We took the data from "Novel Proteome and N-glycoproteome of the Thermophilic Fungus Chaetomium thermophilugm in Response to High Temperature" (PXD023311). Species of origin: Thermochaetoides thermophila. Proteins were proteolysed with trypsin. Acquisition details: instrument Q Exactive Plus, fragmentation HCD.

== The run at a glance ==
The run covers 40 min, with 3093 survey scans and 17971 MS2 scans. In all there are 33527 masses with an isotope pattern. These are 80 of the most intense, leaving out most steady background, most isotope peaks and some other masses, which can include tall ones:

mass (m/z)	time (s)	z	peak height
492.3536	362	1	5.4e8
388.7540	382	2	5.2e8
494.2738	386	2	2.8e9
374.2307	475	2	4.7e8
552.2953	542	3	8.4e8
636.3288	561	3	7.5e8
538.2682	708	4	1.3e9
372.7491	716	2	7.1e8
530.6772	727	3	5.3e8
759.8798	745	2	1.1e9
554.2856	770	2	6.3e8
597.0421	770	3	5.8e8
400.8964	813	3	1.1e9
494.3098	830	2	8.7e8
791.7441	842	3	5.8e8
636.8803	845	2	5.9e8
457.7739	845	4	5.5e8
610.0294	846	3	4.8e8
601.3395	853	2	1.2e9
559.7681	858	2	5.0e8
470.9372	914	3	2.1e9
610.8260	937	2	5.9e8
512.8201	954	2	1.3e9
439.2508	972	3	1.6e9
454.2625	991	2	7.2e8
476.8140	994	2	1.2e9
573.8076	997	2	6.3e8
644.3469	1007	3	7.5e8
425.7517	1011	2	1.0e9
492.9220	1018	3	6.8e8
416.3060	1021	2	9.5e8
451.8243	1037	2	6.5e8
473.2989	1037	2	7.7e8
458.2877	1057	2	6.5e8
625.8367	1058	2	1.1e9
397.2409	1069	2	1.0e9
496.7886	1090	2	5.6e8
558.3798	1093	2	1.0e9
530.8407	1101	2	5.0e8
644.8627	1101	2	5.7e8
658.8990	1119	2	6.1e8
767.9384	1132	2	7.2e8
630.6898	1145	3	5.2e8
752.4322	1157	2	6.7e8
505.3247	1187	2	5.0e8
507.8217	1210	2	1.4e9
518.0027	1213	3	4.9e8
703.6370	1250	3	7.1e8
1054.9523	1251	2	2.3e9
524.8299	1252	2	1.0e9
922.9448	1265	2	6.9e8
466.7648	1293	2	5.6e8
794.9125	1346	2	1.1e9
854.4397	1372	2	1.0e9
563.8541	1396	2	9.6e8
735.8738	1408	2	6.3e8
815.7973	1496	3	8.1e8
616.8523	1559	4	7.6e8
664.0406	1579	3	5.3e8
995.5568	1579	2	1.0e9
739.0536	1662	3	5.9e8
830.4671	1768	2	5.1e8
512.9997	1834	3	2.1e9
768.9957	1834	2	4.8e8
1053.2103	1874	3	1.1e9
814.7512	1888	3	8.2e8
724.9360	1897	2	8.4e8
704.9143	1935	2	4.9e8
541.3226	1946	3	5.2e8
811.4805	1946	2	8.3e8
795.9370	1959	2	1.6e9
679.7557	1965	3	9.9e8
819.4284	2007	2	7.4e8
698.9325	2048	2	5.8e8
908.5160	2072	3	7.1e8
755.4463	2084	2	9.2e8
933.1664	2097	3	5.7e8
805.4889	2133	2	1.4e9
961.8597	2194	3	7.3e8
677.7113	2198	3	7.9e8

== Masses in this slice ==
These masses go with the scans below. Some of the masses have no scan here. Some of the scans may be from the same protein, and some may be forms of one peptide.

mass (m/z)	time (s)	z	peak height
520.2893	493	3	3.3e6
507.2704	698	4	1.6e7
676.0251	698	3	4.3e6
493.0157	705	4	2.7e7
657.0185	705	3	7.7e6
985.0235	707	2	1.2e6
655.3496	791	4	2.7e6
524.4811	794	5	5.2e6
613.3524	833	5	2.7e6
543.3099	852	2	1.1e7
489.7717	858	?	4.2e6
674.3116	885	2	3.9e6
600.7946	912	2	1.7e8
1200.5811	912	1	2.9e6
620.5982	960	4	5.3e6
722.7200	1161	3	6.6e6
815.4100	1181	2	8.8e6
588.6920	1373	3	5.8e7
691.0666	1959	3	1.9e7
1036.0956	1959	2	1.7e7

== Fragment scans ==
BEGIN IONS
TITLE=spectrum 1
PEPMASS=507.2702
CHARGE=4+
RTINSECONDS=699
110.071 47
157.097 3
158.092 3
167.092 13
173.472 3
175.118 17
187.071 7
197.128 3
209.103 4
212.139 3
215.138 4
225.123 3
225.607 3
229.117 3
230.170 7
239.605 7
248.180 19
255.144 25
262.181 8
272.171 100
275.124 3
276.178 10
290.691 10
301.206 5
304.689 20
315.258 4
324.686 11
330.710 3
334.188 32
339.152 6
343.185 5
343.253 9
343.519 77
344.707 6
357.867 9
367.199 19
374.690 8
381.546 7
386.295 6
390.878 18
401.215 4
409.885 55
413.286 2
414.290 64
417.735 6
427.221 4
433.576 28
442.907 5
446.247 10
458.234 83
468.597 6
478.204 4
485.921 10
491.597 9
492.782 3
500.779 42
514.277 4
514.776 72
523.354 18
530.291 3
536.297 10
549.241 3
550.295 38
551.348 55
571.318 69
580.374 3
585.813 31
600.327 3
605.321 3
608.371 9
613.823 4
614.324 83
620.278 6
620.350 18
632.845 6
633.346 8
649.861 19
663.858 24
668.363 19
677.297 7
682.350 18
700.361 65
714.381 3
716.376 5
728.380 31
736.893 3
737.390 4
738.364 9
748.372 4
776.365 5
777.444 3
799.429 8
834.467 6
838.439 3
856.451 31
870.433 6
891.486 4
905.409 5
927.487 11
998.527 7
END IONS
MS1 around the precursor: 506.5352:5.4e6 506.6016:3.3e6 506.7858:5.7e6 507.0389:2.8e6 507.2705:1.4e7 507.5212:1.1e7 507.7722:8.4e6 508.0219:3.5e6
Peak identities: 175.118 = y1+; 272.171 = y2+; 401.215 = y3+; 458.234 = y4+; 571.318 = y5+; 700.361 = y6+; 799.429 = y7+; 856.451 = y8+; 927.487 = y9+; 998.527 = y10+; 738.364 = y14++; 343.253 = b1+; 414.290 = b2+; 551.348 = b3+; 276.178 = b3++; 834.467 = b5+; 417.735 = b5++; 891.486 = b6+; 446.247 = b6++; 514.776 = b7++; 343.519 = b7+++; 550.295 = b8++; 367.199 = b8+++; 585.813 = b9++; 390.878 = b9+++; 614.324 = b10++; 409.885 = b10+++; 663.858 = b11++; 442.907 = b11+++; 728.380 = b12++; 485.921 = b12+++; 158.092 = y1-NH3+; 255.144 = y2-NH3+; 682.350 = y6-H2O+; 838.439 = y8-H2O+; 605.321 = b10-H2O++; 315.258 = a1+; 386.295 = a2+; 523.354 = a3+; 157.097 = internal GV; 187.071 = internal GE; 209.103 = internal AH; 229.117 = internal VE; 478.204 = internal HPE[+57.0215]G; 549.241 = internal PE[+57.0215]GHA; 620.278 = internal PE[+57.0215]GHAA; 110.071 = imm H; 230.170 = tag ion
First choice: [+229.1629]-IAHPE[+57.0215]GHAAGVELGEPR
P(correct): 45%
Lower-ranked matches: [+229.1629]-IAHPEGH[+57.0215]AAGVELGEPR [20%]; [+229.1629]-IAH[+57.0215]PEGHAAGVELGEPR [10%]
From: Putative woronin body protein (CTHT_0014000, G0S1L2, Chaetomium thermophilum), if the peptide is right

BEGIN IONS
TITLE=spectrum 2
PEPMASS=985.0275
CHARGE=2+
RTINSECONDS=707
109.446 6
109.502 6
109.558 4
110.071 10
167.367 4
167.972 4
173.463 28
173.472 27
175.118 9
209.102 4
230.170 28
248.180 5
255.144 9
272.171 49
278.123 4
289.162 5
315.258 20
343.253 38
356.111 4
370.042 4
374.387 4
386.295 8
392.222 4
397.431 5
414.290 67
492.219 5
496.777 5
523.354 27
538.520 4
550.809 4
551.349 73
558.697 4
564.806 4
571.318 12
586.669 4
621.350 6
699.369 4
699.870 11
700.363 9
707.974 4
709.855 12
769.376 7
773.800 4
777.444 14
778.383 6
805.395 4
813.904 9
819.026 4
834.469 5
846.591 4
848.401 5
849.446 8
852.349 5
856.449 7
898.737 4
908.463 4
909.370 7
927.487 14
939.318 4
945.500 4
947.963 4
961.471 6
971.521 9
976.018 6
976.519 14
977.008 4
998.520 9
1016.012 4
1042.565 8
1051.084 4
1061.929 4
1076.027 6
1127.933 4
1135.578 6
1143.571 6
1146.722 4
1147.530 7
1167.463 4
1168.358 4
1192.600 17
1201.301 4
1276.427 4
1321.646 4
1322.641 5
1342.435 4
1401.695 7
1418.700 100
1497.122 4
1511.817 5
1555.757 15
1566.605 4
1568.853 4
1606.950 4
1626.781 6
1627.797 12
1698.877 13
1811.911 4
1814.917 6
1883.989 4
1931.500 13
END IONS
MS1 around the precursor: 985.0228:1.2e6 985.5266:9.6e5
Peak identities: 175.118 = y1+; 272.171 = y2+; 571.318 = y5+; 700.363 = y6+; 856.449 = y8+; 927.487 = y9+; 998.520 = y10+; 1135.578 = y11+; 1192.600 = y12+; 1321.646 = y13+; 1418.700 = y14+; 709.855 = y14++; 1555.757 = y15+; 778.383 = y15++; 1626.781 = y16+; 813.904 = y16++; 343.253 = b1+; 414.290 = b2+; 551.349 = b3+; 777.444 = b5+; 834.469 = b6+; 971.521 = b7+; 1042.565 = b8+; 699.870 = b12++; 1511.817 = b13+; 1568.853 = b14+; 849.446 = b15++; 255.144 = y2-NH3+; 769.376 = y15-H2O++; 805.395 = y16-NH3++; 315.258 = a1+; 386.295 = a2+; 523.354 = a3+; 976.018 = precursor-H2O++; 976.519 = precursor-NH3++; 209.102 = internal AH; 492.219 = internal PEGHA; 110.071 = imm H; 230.170 = tag ion; 1322.641 = y13+ isotope
First choice: [+229.1629]-IAHPEGHAAGVELGEPR
P(correct): 99%
Lower-ranked matches: none
From: Putative woronin body protein (CTHT_0014000, G0S1L2, Chaetomium thermophilum)

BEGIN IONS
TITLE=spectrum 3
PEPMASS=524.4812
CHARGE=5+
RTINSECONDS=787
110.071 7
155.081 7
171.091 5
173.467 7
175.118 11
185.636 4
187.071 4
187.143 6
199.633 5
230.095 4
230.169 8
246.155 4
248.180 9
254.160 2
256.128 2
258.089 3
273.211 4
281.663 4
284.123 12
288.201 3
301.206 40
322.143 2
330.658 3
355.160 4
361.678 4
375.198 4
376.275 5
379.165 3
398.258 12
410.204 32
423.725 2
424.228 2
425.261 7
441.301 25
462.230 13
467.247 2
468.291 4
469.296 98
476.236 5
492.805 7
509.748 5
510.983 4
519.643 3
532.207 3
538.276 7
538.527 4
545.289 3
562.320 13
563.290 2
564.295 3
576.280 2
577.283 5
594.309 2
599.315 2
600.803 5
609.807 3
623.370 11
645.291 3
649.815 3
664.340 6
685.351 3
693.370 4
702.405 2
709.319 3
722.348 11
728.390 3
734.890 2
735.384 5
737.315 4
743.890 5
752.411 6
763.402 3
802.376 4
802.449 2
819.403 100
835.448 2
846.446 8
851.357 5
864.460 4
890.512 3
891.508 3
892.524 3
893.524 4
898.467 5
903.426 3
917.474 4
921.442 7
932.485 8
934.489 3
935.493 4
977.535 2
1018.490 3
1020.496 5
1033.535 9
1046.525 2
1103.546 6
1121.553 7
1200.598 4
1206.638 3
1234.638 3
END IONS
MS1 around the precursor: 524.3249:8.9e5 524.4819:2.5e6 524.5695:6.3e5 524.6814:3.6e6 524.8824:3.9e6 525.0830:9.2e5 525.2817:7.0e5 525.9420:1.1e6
Peak identities: 175.118 = y1+; 288.201 = y2+; 425.261 = y3+; 562.320 = y4+; 281.663 = y4++; 722.348 = y5+; 361.678 = y5++; 819.403 = y6+; 410.204 = y6++; 932.485 = y7+; 1033.535 = y8+; 898.467 = y15++; 599.315 = y15+++; 301.206 = b1+; 398.258 = b2+; 469.296 = b3+; 623.370 = b5+; 752.411 = b6+; 693.370 = b12++; 743.890 = b13++; 545.289 = y4-NH3+; 802.376 = y6-NH3+; 734.890 = b13-H2O++; 735.384 = b13-NH3++; 273.211 = a1+; 441.301 = a3+; 155.081 = internal PG; 187.071 = internal GE; 230.095 = internal PC[+57.0215]-CO; 254.160 = internal PR; 258.089 = internal PC[+57.0215]; 284.123 = internal PGE; 355.160 = internal APGE; 532.207 = internal PC[+57.0215]HH; 563.290 = internal PRPPN[+0.9840]; 645.291 = internal PC[+57.0215]HHI; 664.340 = internal PRPPN[+0.9840]T; 110.071 = imm H; 230.169 = tag ion
First choice: [+229.1629]-APAPGEAPRPPN[+0.9840]TVTIPC[+57.0215]HHIR
P(correct): 85%
Lower-ranked matches: none
From: Putative woronin body protein (CTHT_0014000, G0S1L2, Chaetomium thermophilum)

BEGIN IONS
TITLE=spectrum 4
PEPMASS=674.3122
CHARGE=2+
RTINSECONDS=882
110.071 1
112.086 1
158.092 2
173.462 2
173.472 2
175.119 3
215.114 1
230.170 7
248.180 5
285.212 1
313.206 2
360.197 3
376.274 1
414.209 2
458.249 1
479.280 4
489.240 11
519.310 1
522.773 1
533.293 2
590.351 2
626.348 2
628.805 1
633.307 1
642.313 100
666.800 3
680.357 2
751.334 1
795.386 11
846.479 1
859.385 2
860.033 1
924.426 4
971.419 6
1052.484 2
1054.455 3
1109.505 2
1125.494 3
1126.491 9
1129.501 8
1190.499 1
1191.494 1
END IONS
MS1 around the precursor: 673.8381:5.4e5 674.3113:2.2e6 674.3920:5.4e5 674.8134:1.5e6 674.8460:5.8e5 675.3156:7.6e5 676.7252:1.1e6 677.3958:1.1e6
Peak identities: 175.119 = y1+; 360.197 = y3+; 489.240 = y4+; 751.334 = y6+; 971.419 = y8+; 859.385 = b5+; 158.092 = y1-NH3+; 215.114 = y2-NH3+; 533.293 = b3-CH4SO+; 680.357 = b4-CH4SO+; 795.386 = b5-CH4SO+; 924.426 = b6-CH4SO+; 1052.484 = b7-CH4SO+; 1109.505 = b8-CH4SO+; 642.313 = precursor-CH4SO++; 112.086 = imm R-NH3; 230.170 = tag ion
First choice: [+229.1629]-M[+15.9949]GYFDEQGR
P(correct): 90%
Lower-ranked matches: none
From: Putative woronin body protein (CTHT_0014000, G0S1L2, Chaetomium thermophilum)

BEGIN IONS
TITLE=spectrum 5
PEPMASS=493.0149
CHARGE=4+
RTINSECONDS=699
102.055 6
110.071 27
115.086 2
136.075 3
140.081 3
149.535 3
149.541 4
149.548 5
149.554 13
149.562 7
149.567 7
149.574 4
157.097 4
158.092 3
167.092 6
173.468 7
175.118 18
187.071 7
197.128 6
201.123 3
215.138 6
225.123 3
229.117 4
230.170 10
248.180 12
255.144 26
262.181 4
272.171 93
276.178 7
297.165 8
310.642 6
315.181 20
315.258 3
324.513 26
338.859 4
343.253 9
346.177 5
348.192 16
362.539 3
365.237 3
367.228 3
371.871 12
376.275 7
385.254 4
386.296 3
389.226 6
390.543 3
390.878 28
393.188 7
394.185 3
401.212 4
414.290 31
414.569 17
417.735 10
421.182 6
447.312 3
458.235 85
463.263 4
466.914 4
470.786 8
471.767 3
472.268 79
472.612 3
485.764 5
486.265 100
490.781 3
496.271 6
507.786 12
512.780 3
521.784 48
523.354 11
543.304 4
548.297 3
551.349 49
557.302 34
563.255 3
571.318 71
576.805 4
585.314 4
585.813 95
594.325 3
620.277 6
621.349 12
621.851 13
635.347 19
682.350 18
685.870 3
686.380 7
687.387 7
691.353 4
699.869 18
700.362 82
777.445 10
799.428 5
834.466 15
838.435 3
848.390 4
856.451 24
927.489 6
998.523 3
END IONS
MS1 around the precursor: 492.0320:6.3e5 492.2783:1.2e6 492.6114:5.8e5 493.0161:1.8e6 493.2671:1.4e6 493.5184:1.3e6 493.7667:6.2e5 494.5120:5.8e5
The same neutral mass as scan 2, in a different charge state and at about the same time. Recurring here: that scan's b12++, y1+, y2+, y5+, y6+, y8+, y9+ and y10+.
Peak identities: 175.118 = y1+; 272.171 = y2+; 401.212 = y3+; 458.235 = y4+; 571.318 = y5+; 700.362 = y6+; 799.428 = y7+; 856.451 = y8+; 927.489 = y9+; 998.523 = y10+; 343.253 = b1+; 414.290 = b2+; 551.349 = b3+; 276.178 = b3++; 777.445 = b5+; 389.226 = b5++; 834.466 = b6+; 417.735 = b6++; 486.265 = b7++; 324.513 = b7+++; 521.784 = b8++; 348.192 = b8+++; 557.302 = b9++; 371.871 = b9+++; 585.813 = b10++; 390.878 = b10+++; 635.347 = b11++; 699.869 = b12++; 466.914 = b12+++; 158.092 = y1-NH3+; 255.144 = y2-NH3+; 682.350 = y6-H2O+; 838.435 = y8-H2O+; 512.780 = b8-H2O++; 548.297 = b9-H2O++; 576.805 = b10-H2O++; 315.258 = a1+; 386.296 = a2+; 523.354 = a3+; 157.097 = internal GV; 187.071 = internal EG; 201.123 = internal VE-CO; 229.117 = internal VE; 421.182 = internal HPEG; 563.255 = internal PEGHAA; 102.055 = imm E; 110.071 = imm H; 230.170 = tag ion
First choice: [+229.1629]-IAHPEGHAAGVELGEPR
P(correct): 99%
Lower-ranked matches: none
From: Putative woronin body protein (CTHT_0014000, G0S1L2, Chaetomium thermophilum)

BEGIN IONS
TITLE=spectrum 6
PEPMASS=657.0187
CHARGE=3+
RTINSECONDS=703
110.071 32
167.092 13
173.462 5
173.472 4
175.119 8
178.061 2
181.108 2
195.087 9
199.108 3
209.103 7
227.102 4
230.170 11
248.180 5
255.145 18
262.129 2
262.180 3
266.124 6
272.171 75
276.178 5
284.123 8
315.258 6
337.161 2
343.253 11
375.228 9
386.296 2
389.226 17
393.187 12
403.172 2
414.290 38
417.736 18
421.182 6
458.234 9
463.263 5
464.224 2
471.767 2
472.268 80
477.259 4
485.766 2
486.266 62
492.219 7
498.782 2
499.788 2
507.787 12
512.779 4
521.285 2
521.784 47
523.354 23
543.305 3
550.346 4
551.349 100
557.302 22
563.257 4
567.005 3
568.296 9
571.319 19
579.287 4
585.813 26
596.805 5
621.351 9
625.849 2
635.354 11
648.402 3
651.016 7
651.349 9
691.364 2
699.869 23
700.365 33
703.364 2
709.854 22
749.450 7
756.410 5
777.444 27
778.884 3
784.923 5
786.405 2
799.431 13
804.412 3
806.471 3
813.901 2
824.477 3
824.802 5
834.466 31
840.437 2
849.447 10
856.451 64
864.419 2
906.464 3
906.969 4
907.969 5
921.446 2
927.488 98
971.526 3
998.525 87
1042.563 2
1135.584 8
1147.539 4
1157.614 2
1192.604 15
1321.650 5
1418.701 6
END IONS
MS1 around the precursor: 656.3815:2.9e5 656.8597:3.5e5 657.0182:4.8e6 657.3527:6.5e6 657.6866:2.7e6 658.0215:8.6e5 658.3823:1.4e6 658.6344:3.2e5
Same neutral mass as scan 5, in a different charge state and at about the same time. The peaks in common include scan 5's y2+, y4+, y5+, y6+, y7+, y8+, y9+ and y10+.
Peak identities: 175.119 = y1+; 272.171 = y2+; 458.234 = y4+; 571.319 = y5+; 700.365 = y6+; 799.431 = y7+; 856.451 = y8+; 927.488 = y9+; 998.525 = y10+; 1135.584 = y11+; 568.296 = y11++; 1192.604 = y12+; 596.805 = y12++; 1321.650 = y13+; 1418.701 = y14+; 709.854 = y14++; 813.901 = y16++; 343.253 = b1+; 414.290 = b2+; 551.349 = b3+; 276.178 = b3++; 648.402 = b4+; 777.444 = b5+; 389.226 = b5++; 834.466 = b6+; 417.736 = b6++; 971.526 = b7+; 486.266 = b7++; 1042.563 = b8+; 521.784 = b8++; 557.302 = b9++; 585.813 = b10++; 635.354 = b11++; 699.869 = b12++; 756.410 = b13++; 784.923 = b14++; 849.447 = b15++; 255.145 = y2-NH3+; 477.259 = b7-H2O++; 512.779 = b8-H2O++; 840.437 = b15-H2O++; 315.258 = a1+; 386.296 = a2+; 523.354 = a3+; 749.450 = a5+; 806.471 = a6+; 651.016 = precursor-H2O+++; 651.349 = precursor-NH3+++; 167.092 = internal GH-CO; 181.108 = internal AH-CO; 195.087 = internal GH; 199.108 = internal PE-CO; 209.103 = internal AH; 227.102 = internal PE; 266.124 = internal GHA; 284.123 = internal PEG; 337.161 = internal GHAA; 421.182 = internal HPEG; 492.219 = internal PEGHA; 563.257 = internal PEGHAA; 110.071 = imm H; 230.170 = tag ion
First choice: [+229.1629]-IAHPEGHAAGVELGEPR
P(correct): 99%
Lower-ranked matches: none
From: Putative woronin body protein (CTHT_0014000, G0S1L2, Chaetomium thermophilum)

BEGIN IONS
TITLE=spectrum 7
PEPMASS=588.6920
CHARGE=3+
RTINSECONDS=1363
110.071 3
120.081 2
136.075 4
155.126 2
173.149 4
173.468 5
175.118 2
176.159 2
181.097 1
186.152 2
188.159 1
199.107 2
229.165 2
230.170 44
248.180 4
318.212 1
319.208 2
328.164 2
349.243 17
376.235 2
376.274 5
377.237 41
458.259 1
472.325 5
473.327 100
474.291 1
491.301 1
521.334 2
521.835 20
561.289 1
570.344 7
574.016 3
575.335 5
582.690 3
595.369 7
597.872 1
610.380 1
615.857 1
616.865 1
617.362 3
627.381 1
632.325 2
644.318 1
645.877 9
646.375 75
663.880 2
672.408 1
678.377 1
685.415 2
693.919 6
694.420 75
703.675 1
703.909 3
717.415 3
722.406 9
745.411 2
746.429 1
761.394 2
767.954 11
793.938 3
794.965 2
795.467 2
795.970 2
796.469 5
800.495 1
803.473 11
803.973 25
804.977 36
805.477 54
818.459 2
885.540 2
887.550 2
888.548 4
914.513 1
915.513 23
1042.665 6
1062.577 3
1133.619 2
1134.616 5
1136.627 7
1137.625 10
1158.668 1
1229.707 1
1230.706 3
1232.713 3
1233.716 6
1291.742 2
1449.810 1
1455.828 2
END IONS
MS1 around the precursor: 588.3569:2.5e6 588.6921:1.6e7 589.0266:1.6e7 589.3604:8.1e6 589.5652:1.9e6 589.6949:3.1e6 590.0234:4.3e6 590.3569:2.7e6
Peak identities: 376.274 = y1+; 473.327 = y2+; 1042.665 = y5+; 521.835 = y5++; 595.369 = y6++; 694.420 = y8++; 377.237 = b1+; 474.291 = b2+; 575.335 = b3+; 722.406 = b4+; 1291.742 = b7+; 646.375 = b7++; 570.344 = y3-H2O+; 685.415 = y8-H2O++; 349.243 = a1+; 582.690 = precursor-H2O+++; 181.097 = internal PT-H2O; 199.107 = internal PT; 717.415 = internal FPK[+229.1629]D; 915.513 = internal PTFPK[+229.1629]D; 120.081 = imm F; 230.170 = tag ion
First choice: [+229.1629]-FPTFPK[+229.1629]DPK[+229.1629]
P(correct): 99%
Lower-ranked matches: none
From: Putative woronin body protein (CTHT_0014000, G0S1L2, Chaetomium thermophilum)

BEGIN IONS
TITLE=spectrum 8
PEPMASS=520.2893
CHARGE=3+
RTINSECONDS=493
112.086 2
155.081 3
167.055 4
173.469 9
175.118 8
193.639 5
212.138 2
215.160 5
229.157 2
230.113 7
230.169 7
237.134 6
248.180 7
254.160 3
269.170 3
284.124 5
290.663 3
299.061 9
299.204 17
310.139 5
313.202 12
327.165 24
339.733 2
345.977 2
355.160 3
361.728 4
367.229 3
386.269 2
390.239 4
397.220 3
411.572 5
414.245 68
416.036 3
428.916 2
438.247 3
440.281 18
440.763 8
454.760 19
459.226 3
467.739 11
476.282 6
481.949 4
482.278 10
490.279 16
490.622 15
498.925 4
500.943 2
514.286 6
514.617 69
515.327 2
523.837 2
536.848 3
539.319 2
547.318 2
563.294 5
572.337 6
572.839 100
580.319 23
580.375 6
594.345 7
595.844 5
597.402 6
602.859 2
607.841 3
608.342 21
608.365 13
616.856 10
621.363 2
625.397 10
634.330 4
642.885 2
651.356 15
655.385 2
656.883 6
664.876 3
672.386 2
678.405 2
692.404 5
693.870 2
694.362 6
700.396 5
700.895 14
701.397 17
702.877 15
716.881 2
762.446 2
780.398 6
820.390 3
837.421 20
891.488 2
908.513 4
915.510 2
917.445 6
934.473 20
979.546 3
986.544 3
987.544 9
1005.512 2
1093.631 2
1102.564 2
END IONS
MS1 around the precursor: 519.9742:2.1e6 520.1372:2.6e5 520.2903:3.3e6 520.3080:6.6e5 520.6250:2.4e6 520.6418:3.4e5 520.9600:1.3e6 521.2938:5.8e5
Peak identities: 230.113 = y2+; 327.165 = y3+; 580.319 = y5+; 290.663 = y5++; 651.356 = y6+; 780.398 = y7+; 837.421 = y8+; 934.473 = y9+; 467.739 = y9++; 1005.512 = y10+; 1102.564 = y11+; 386.269 = b1+; 193.639 = b1++; 229.157 = b2++; 625.397 = b4+; 313.202 = b4++; 361.728 = b5++; 390.239 = b6++; 908.513 = b7+; 454.760 = b7++; 979.546 = b8+; 490.279 = b8++; 616.856 = b10++; 310.139 = y3-NH3+; 563.294 = y5-NH3+; 634.330 = y6-NH3+; 820.390 = y8-NH3+; 917.445 = y9-NH3+; 459.226 = y9-NH3++; 440.281 = b2-NH3+; 269.170 = b3-NH3++; 608.365 = b4-NH3+; 762.446 = b6-NH3+; 891.488 = b7-NH3+; 608.342 = b10-NH3++; 597.402 = a4+; 514.286 = precursor-H2O+++; 514.617 = precursor-NH3+++; 155.081 = internal PG; 254.160 = internal PR; 284.124 = internal PGE; 355.160 = internal APGE; 112.086 = imm R-NH3; 230.169 = tag ion
First choice: [+229.1629]-RAPAPGEAPRPPN
P(correct): 99%
Lower-ranked matches: none
From: Putative woronin body protein (CTHT_0014000, G0S1L2, Chaetomium thermophilum)

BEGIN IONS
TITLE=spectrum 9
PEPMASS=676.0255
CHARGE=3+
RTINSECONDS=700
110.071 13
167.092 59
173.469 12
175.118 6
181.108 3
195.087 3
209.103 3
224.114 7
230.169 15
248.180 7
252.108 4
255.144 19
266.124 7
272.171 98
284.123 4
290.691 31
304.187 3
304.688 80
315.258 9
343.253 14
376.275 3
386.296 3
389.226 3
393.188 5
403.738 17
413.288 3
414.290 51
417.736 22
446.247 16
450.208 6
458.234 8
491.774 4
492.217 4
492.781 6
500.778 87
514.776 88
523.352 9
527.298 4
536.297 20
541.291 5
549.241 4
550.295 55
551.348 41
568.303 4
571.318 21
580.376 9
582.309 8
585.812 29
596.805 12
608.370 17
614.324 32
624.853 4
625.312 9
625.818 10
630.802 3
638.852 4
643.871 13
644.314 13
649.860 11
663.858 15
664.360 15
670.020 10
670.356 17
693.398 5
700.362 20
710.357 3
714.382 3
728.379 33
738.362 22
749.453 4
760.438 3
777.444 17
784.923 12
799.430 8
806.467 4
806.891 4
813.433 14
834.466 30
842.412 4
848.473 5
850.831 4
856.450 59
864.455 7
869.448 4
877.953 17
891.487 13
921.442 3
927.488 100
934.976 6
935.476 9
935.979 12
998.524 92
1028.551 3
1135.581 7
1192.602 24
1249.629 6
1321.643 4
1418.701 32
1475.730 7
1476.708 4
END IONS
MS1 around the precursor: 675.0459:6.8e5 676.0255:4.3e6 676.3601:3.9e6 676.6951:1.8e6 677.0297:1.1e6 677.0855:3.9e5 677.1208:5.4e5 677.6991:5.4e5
Against scan 2, the neutral mass is about 57.01 Da heavier. The peaks in common include scan 2's y6+, y8+, y9+, y10+, y11+, y12+, y13+ and y14+. Moved by the same mass, divided by the ion's charge: that scan's b3+ to 608.370, b5+ to 834.466, b6+ to 891.487, b7+ to 1028.551, b12++ to 728.379.
Peak identities: 175.118 = y1+; 272.171 = y2+; 458.234 = y4+; 571.318 = y5+; 700.362 = y6+; 799.430 = y7+; 856.450 = y8+; 927.488 = y9+; 998.524 = y10+; 1135.581 = y11+; 1192.602 = y12+; 596.805 = y12++; 1321.643 = y13+; 1418.701 = y14+; 806.891 = y15++; 842.412 = y16++; 343.253 = b1+; 414.290 = b2+; 608.370 = b3+; 304.688 = b3++; 834.466 = b5+; 417.736 = b5++; 891.487 = b6+; 446.247 = b6++; 1028.551 = b7+; 514.776 = b7++; 550.295 = b8++; 585.812 = b9++; 614.324 = b10++; 663.858 = b11++; 728.379 = b12++; 784.923 = b13++; 813.433 = b14++; 877.953 = b15++; 255.144 = y2-NH3+; 541.291 = b8-H2O++; 315.258 = a1+; 386.296 = a2+; 580.376 = a3+; 806.467 = a5+; 670.020 = precursor-H2O+++; 670.356 = precursor-NH3+++; 167.092 = internal GH-CO; 181.108 = internal HA-CO; 195.087 = internal GH; 209.103 = internal HA; 266.124 = internal AH[+57.0215]; 284.123 = internal PEG; 492.217 = internal AH[+57.0215]PE; 110.071 = imm H; 230.169 = tag ion; 664.360 = b11++ isotope
First choice: [+229.1629]-IAH[+57.0215]PEGHAAGVELGEPR
P(correct): 60%
Lower-ranked matches: [+229.1629]-IAHPEGH[+57.0215]AAGVELGEPR [10%]
From: Putative woronin body protein (CTHT_0014000, G0S1L2, Chaetomium thermophilum), if the peptide is right

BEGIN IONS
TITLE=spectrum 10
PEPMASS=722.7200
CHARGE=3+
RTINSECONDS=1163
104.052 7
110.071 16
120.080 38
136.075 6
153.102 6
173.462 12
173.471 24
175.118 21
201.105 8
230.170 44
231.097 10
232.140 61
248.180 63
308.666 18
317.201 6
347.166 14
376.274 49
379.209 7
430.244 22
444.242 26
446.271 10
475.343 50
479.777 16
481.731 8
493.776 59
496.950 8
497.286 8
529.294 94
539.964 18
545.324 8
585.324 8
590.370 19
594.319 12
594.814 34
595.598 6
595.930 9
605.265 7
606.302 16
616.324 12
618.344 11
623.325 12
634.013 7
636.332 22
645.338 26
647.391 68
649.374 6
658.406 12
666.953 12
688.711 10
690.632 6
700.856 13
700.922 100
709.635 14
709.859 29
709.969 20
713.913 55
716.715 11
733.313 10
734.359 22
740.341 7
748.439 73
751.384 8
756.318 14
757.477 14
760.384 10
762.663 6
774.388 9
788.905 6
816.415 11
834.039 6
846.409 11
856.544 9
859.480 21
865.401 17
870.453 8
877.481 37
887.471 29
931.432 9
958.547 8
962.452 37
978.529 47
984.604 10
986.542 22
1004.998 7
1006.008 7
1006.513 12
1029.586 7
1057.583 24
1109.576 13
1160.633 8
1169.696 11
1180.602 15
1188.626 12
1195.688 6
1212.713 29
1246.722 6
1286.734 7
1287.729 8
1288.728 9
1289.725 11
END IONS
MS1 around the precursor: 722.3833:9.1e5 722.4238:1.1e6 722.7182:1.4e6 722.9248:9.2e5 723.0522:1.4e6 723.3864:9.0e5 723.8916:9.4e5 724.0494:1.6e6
Peak identities: 376.274 = y1+; 475.343 = y2+; 590.370 = y3+; 647.391 = y4+; 748.439 = y5+; 877.481 = y6+; 978.529 = y7+; 1109.576 = y8+; 1180.602 = y9+; 616.324 = b3+; 308.666 = b3++; 774.388 = b5+; 887.471 = b6+; 444.242 = b6++; 986.542 = b7+; 493.776 = b7++; 1057.583 = b8+; 529.294 = b8++; 1188.626 = b9+; 594.814 = b9++; 645.338 = b10++; 709.859 = b11++; 760.384 = b12++; 846.409 = b14++; 870.453 = b6-NH3+; 636.332 = b10-H2O++; 700.856 = b11-H2O++; 751.384 = b12-H2O++; 859.480 = a6+; 958.547 = a7+; 1029.586 = a8+; 1160.633 = a9+; 716.715 = precursor-H2O+++; 231.097 = internal TE; 104.052 = imm M; 230.170 = tag ion
First choice: [+229.1629]-RDDGTIVAMTETGDVK[+229.1629]
P(correct): 99%
Lower-ranked matches: none
From: Putative woronin body protein (CTHT_0014000, G0S1L2, Chaetomium thermophilum)

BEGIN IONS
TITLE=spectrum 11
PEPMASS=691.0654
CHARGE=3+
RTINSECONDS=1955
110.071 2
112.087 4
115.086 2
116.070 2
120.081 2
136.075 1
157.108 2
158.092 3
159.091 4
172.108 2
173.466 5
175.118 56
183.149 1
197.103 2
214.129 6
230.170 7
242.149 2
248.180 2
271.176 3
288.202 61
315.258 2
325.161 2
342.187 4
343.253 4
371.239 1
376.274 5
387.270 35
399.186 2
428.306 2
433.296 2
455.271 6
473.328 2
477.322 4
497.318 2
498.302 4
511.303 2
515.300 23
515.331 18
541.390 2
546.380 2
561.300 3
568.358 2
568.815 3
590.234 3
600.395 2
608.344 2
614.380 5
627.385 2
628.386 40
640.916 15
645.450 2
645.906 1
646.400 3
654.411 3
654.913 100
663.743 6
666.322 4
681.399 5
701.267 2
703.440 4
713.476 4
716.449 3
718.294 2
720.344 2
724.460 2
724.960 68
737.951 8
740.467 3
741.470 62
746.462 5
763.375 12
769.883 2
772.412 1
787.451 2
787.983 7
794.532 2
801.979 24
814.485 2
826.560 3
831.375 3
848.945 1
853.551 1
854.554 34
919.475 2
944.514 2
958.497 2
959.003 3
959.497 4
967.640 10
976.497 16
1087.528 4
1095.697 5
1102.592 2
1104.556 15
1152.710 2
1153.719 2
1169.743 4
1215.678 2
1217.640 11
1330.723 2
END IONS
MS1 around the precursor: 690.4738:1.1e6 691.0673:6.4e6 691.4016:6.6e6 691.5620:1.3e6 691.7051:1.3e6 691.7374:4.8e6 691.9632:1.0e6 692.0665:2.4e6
Peak identities: 175.118 = y1+; 288.202 = y2+; 387.270 = y3+; 515.331 = y4+; 666.322 = y5+; 763.375 = y6+; 919.475 = y7+; 976.497 = y8+; 1104.556 = y9+; 1217.640 = y10+; 1330.723 = y11+; 343.253 = b1+; 515.300 = b3+; 628.386 = b4+; 741.470 = b5+; 854.554 = b6+; 967.640 = b7+; 1095.697 = b8+; 1152.710 = b9+; 654.913 = b10++; 703.440 = b11++; 157.108 = y1-H2O+; 158.092 = y1-NH3+; 271.176 = y2-NH3+; 497.318 = y4-H2O+; 498.302 = y4-NH3+; 1087.528 = y9-NH3+; 645.906 = b10-H2O++; 646.400 = b10-NH3++; 315.258 = a1+; 600.395 = a4+; 713.476 = a5+; 826.560 = a6+; 214.129 = internal GR; 242.149 = internal LQ; 342.187 = internal QGR; 455.271 = internal LQGR; 112.087 = imm R-NH3; 230.170 = tag ion; 1153.719 = b9+ isotope
First choice: [+229.1629]-LGDILILQGRPC[+47.9847]QVIR
P(correct): 90%
Lower-ranked matches: none
From: Putative woronin body protein (CTHT_0014000, G0S1L2, Chaetomium thermophilum)

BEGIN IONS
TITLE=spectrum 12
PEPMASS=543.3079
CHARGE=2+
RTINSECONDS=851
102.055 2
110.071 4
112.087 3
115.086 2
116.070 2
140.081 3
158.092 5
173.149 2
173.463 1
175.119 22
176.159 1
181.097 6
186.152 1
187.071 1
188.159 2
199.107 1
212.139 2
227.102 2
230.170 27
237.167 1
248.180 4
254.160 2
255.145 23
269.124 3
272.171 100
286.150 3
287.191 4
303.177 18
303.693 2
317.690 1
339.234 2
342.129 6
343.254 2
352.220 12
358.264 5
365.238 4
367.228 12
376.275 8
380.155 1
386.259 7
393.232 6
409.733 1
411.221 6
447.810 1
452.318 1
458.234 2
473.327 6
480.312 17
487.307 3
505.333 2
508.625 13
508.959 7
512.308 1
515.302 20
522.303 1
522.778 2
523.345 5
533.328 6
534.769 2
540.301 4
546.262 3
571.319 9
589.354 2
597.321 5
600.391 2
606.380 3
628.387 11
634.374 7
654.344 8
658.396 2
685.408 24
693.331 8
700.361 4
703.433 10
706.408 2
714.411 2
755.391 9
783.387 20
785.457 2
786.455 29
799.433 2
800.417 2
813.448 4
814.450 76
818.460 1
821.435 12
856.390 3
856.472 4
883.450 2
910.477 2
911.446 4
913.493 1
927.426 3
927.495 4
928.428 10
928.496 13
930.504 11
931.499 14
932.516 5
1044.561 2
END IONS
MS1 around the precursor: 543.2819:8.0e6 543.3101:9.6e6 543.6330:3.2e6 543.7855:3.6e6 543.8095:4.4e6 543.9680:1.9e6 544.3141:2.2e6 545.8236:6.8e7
Against scan 5, the neutral mass is about 883.43 Da lighter. Recurring here: that scan's y1+, y2+, y4+, y5+, y6+ and y7+.
Peak identities: 175.119 = y1+; 272.171 = y2+; 458.234 = y4+; 571.319 = y5+; 700.361 = y6+; 799.433 = y7+; 287.191 = b1+; 386.259 = b2+; 515.302 = b3+; 628.387 = b4+; 685.408 = b5+; 814.450 = b6+; 158.092 = y1-NH3+; 254.160 = y2-H2O+; 255.145 = y2-NH3+; 358.264 = a2+; 487.307 = a3+; 600.391 = a4+; 786.455 = a6+; 187.071 = internal GE; 199.107 = internal EP-CO; 227.102 = internal EP; 102.055 = imm E; 112.087 = imm R-NH3; 230.170 = tag ion
First choice: [+229.1629]-GVELGEPR
P(correct): 99%
Lower-ranked matches: none
From: Putative woronin body protein (CTHT_0014000, G0S1L2, Chaetomium thermophilum)

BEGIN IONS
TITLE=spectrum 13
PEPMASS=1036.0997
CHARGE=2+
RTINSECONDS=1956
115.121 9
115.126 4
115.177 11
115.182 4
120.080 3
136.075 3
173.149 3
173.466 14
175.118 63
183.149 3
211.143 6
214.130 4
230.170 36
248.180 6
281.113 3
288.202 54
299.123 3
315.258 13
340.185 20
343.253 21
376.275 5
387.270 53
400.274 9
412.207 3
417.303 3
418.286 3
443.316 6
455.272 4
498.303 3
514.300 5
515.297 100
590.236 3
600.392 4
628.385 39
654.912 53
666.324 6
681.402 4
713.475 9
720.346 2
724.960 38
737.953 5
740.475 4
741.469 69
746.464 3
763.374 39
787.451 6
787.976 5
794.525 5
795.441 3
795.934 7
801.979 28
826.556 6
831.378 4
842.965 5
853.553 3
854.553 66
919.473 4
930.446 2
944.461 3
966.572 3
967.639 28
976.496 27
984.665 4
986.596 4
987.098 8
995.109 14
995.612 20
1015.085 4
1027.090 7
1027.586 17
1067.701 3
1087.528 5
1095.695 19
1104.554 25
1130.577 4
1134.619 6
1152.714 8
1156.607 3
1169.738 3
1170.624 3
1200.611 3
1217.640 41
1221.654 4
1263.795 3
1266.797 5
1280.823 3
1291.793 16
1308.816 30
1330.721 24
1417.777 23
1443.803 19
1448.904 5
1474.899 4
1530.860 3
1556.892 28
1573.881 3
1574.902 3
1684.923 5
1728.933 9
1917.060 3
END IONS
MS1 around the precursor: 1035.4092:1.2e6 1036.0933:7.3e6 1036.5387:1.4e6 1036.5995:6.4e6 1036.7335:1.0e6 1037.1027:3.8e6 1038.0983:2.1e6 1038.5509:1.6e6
Same neutral mass as scan 11, in a different charge state and at about the same time. Recurring here: that scan's y3+, y5+, y6+, y7+, y8+, y9+, y10+ and y11+.
Peak identities: 175.118 = y1+; 288.202 = y2+; 387.270 = y3+; 666.324 = y5+; 763.374 = y6+; 919.473 = y7+; 976.496 = y8+; 1104.554 = y9+; 1217.640 = y10+; 1330.721 = y11+; 1443.803 = y12+; 1728.933 = y15+; 343.253 = b1+; 400.274 = b2+; 515.297 = b3+; 628.385 = b4+; 741.469 = b5+; 854.553 = b6+; 967.639 = b7+; 1095.695 = b8+; 1152.714 = b9+; 1308.816 = b10+; 654.912 = b10++; 1684.923 = b13+; 842.965 = b13++; 498.303 = y4-NH3+; 1087.528 = y9-NH3+; 1200.611 = y10-NH3+; 1291.793 = b10-NH3+; 315.258 = a1+; 600.392 = a4+; 713.475 = a5+; 826.556 = a6+; 1067.701 = a8+; 1280.823 = a10+; 1027.090 = precursor-H2O++; 1027.586 = precursor-NH3++; 214.130 = internal GR; 455.272 = internal LQGR; 230.170 = tag ion
First choice: [+229.1629]-LGDILILQGRPC[+47.9847]QVIR
P(correct): 90%
Lower-ranked matches: none
From: Putative woronin body protein (CTHT_0014000, G0S1L2, Chaetomium thermophilum)

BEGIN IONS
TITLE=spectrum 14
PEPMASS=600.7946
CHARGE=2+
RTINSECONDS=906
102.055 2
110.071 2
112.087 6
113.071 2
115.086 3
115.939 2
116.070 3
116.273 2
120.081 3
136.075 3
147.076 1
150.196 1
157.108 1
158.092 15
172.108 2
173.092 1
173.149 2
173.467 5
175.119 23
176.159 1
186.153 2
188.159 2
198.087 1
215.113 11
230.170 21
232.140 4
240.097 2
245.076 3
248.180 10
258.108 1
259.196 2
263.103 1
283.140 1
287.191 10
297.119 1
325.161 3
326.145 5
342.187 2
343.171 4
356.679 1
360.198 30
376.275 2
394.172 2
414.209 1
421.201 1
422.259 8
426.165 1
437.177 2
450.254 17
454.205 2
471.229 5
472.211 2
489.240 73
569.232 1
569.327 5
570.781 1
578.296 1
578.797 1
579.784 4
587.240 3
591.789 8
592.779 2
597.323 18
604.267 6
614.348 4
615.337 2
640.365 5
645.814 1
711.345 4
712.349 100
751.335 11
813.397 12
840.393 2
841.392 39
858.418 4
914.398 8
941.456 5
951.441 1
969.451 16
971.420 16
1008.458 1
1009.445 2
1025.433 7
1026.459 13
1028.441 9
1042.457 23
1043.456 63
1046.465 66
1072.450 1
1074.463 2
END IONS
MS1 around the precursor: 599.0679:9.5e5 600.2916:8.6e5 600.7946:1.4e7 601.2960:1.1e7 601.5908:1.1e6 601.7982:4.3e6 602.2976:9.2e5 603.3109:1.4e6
Against scan 4, this peptide measures about 147.04 Da lighter. Shared peaks include that scan's y1+, y3+, y4+ and y6+. Moved by the same mass: scan 4's b5+ to 712.349 (b4+ here).
Peak identities: 175.119 = y1+; 232.140 = y2+; 360.198 = y3+; 489.240 = y4+; 604.267 = y5+; 751.335 = y6+; 914.398 = y7+; 287.191 = b1+; 450.254 = b2+; 597.323 = b3+; 712.349 = b4+; 841.392 = b5+; 969.451 = b6+; 157.108 = y1-H2O+; 158.092 = y1-NH3+; 215.113 = y2-NH3+; 342.187 = y3-H2O+; 343.171 = y3-NH3+; 471.229 = y4-H2O+; 472.211 = y4-NH3+; 587.240 = y5-NH3+; 951.441 = b6-H2O+; 1008.458 = b7-H2O+; 1009.445 = b7-NH3+; 259.196 = a1+; 422.259 = a2+; 569.327 = a3+; 813.397 = a5+; 941.456 = a6+; 591.789 = precursor-H2O++; 240.097 = internal EQ-H2O; 245.076 = internal DE; 258.108 = internal EQ; 263.103 = internal FD; 426.165 = internal YFD; 102.055 = imm E; 112.087 = imm R-NH3; 120.081 = imm F; 136.075 = imm Y; 230.170 = tag ion
First choice: [+229.1629]-GYFDEQGR
P(correct): 99%
Lower-ranked matches: none
From: Putative woronin body protein (CTHT_0014000, G0S1L2, Chaetomium thermophilum)

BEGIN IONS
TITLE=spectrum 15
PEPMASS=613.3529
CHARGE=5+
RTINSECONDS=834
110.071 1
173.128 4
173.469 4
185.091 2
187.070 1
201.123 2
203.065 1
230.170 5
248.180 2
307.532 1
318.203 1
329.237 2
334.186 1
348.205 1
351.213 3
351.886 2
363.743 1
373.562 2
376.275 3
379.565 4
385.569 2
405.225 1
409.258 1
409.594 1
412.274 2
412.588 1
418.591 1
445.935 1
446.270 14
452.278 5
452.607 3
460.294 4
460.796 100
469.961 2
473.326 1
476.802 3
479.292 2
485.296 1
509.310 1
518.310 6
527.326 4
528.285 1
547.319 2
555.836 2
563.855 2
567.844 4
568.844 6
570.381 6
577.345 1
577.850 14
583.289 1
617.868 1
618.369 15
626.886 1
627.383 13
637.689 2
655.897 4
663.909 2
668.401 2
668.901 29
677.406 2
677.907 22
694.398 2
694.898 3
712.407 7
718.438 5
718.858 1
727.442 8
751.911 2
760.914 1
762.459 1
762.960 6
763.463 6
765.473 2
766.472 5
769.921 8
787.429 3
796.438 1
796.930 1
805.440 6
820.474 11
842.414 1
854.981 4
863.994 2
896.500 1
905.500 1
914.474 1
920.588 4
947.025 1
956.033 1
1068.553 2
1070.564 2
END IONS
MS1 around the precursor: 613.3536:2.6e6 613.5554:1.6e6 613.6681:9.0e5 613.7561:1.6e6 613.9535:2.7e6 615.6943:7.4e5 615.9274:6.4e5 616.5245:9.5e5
Peak identities: 376.275 = y1+; 473.326 = y2+; 570.381 = y3+; 363.743 = y4++; 920.588 = y6+; 460.796 = y6++; 307.532 = y6+++; 518.310 = y7++; 567.844 = y8++; 618.369 = y9++; 712.407 = y11++; 769.921 = y12++; 805.440 = y13++; 854.981 = y14++; 905.500 = y15++; 329.237 = b1+; 476.802 = b4++; 318.203 = b4+++; 527.326 = b5++; 351.886 = b5+++; 577.850 = b6++; 385.569 = b6+++; 627.383 = b7++; 418.591 = b7+++; 677.907 = b8++; 452.278 = b8+++; 727.442 = b9++; 485.296 = b9+++; 762.960 = b10++; 820.474 = b11++; 547.319 = b11+++; 863.994 = b12++; 896.500 = b21+++; 509.310 = y7-H2O++; 760.914 = y12-H2O++; 796.438 = y13-H2O++; 796.930 = y13-NH3++; 568.844 = b6-H2O++; 718.438 = b9-H2O++; 956.033 = b14-H2O++; 173.128 = internal TV-CO; 187.070 = internal AD; 201.123 = internal TV; 203.065 = internal DS; 351.213 = internal PPR; 110.071 = imm H; 230.170 = tag ion; 763.463 = b10++ isotope
First choice: [+229.1629]-VHK[+229.1629]ETTVTVADSTTVDPPRPPK[+229.1629]
P(correct): 99%
Lower-ranked matches: none
From: Putative woronin body protein (CTHT_0014000, G0S1L2, Chaetomium thermophilum)

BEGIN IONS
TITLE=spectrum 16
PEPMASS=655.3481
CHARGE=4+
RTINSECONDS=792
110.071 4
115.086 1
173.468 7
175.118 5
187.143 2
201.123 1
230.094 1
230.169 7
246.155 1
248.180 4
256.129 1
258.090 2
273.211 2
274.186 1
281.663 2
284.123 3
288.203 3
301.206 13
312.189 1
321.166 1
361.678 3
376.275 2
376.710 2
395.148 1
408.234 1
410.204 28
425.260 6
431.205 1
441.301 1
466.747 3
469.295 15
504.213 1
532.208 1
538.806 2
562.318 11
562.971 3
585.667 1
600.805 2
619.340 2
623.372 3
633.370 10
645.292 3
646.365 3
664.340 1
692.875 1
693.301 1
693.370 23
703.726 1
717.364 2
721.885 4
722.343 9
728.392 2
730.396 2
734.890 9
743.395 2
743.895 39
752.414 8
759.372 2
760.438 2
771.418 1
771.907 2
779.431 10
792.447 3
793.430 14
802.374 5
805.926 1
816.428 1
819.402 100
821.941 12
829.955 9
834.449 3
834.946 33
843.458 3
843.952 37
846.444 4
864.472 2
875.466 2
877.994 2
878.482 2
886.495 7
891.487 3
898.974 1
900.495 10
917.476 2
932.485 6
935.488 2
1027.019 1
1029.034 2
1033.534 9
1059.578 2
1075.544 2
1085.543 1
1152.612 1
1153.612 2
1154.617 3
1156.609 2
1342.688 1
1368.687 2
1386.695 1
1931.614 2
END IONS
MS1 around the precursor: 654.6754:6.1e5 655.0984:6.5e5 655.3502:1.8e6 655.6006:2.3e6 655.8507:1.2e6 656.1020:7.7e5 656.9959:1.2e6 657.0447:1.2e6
Same neutral mass as scan 3, in a different charge state and at about the same time. The peaks in common include scan 3's y4+, y4++, y5+, y5++, y6+, y6++, y7+ and y8+.
Peak identities: 175.118 = y1+; 288.203 = y2+; 425.260 = y3+; 562.318 = y4+; 281.663 = y4++; 722.343 = y5+; 361.678 = y5++; 819.402 = y6+; 410.204 = y6++; 932.485 = y7+; 466.747 = y7++; 1033.534 = y8+; 1027.019 = y18++; 1075.544 = y19++; 717.364 = y19+++; 301.206 = b1+; 469.295 = b3+; 623.372 = b5+; 752.414 = b6+; 538.806 = b9++; 693.370 = b12++; 743.895 = b13++; 793.430 = b14++; 843.952 = b15++; 900.495 = b16++; 1029.034 = b18++; 408.234 = y3-NH3+; 802.374 = y6-NH3+; 1059.578 = b9-NH3+; 734.890 = b13-H2O++; 834.946 = b15-H2O++; 891.487 = b16-H2O++; 273.211 = a1+; 441.301 = a3+; 201.123 = internal TV; 230.094 = internal PC[+57.0215]-CO; 258.090 = internal PC[+57.0215]; 284.123 = internal PGE; 312.189 = internal TIP; 395.148 = internal PC[+57.0215]H; 532.208 = internal PC[+57.0215]HH; 645.292 = internal PC[+57.0215]HHI; 664.340 = internal PRPPN[+0.9840]T; 110.071 = imm H; 230.169 = tag ion
First choice: [+229.1629]-APAPGEAPRPPN[+0.9840]TVTIPC[+57.0215]HHIR
P(correct): 90%
Lower-ranked matches: none
From: Putative woronin body protein (CTHT_0014000, G0S1L2, Chaetomium thermophilum)

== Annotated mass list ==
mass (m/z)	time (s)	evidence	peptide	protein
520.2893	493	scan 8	[+229.1629]-RAPAPGEAPRPPN	Putative woronin body protein (G0S1L2)
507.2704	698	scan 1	[+229.1629]-IAHPE[+57.0215]GHAAGVELGEPR (only a guess)	Putative woronin body protein (G0S1L2), if the peptide is right
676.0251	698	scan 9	[+229.1629]-IAH[+57.0215]PEGHAAGVELGEPR (uncertain)	Putative woronin body protein (G0S1L2), if the peptide is right
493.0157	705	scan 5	[+229.1629]-IAHPEGHAAGVELGEPR	Putative woronin body protein (G0S1L2)
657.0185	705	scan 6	[+229.1629]-IAHPEGHAAGVELGEPR	Putative woronin body protein (G0S1L2)
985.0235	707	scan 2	[+229.1629]-IAHPEGHAAGVELGEPR	Putative woronin body protein (G0S1L2)
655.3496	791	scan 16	[+229.1629]-APAPGEAPRPPN[+0.9840]TVTIPC[+57.0215]HHIR	Putative woronin body protein (G0S1L2)
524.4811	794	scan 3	[+229.1629]-APAPGEAPRPPN[+0.9840]TVTIPC[+57.0215]HHIR	Putative woronin body protein (G0S1L2)
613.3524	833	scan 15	[+229.1629]-VHK[+229.1629]ETTVTVADSTTVDPPRPPK[+229.1629]	Putative woronin body protein (G0S1L2)
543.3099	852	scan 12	[+229.1629]-GVELGEPR	Putative woronin body protein (G0S1L2)
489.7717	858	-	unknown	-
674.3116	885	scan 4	[+229.1629]-M[+15.9949]GYFDEQGR	Putative woronin body protein (G0S1L2)
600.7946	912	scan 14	[+229.1629]-GYFDEQGR	Putative woronin body protein (G0S1L2)
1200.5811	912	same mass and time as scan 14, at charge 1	[+229.1629]-GYFDEQGR	Putative woronin body protein (G0S1L2)
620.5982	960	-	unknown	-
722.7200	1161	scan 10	[+229.1629]-RDDGTIVAMTETGDVK[+229.1629]	Putative woronin body protein (G0S1L2)
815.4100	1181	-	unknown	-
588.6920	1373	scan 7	[+229.1629]-FPTFPK[+229.1629]DPK[+229.1629]	Putative woronin body protein (G0S1L2)
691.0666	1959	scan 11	[+229.1629]-LGDILILQGRPC[+47.9847]QVIR	Putative woronin body protein (G0S1L2)
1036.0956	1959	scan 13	[+229.1629]-LGDILILQGRPC[+47.9847]QVIR	Putative woronin body protein (G0S1L2)

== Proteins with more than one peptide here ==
- Scans 2, 3, 4, 5, 6, 7, 8, 10, 11, 12, 13, 14, 15 and 16: 10 peptides of Putative woronin body protein (CTHT_0014000, G0S1L2, Chaetomium thermophilum). These scans cover residues 255-263, 278-299, 325-333, 352-407 and 462-477 of its 527 residues. Scans 1 and 9 may belong here too.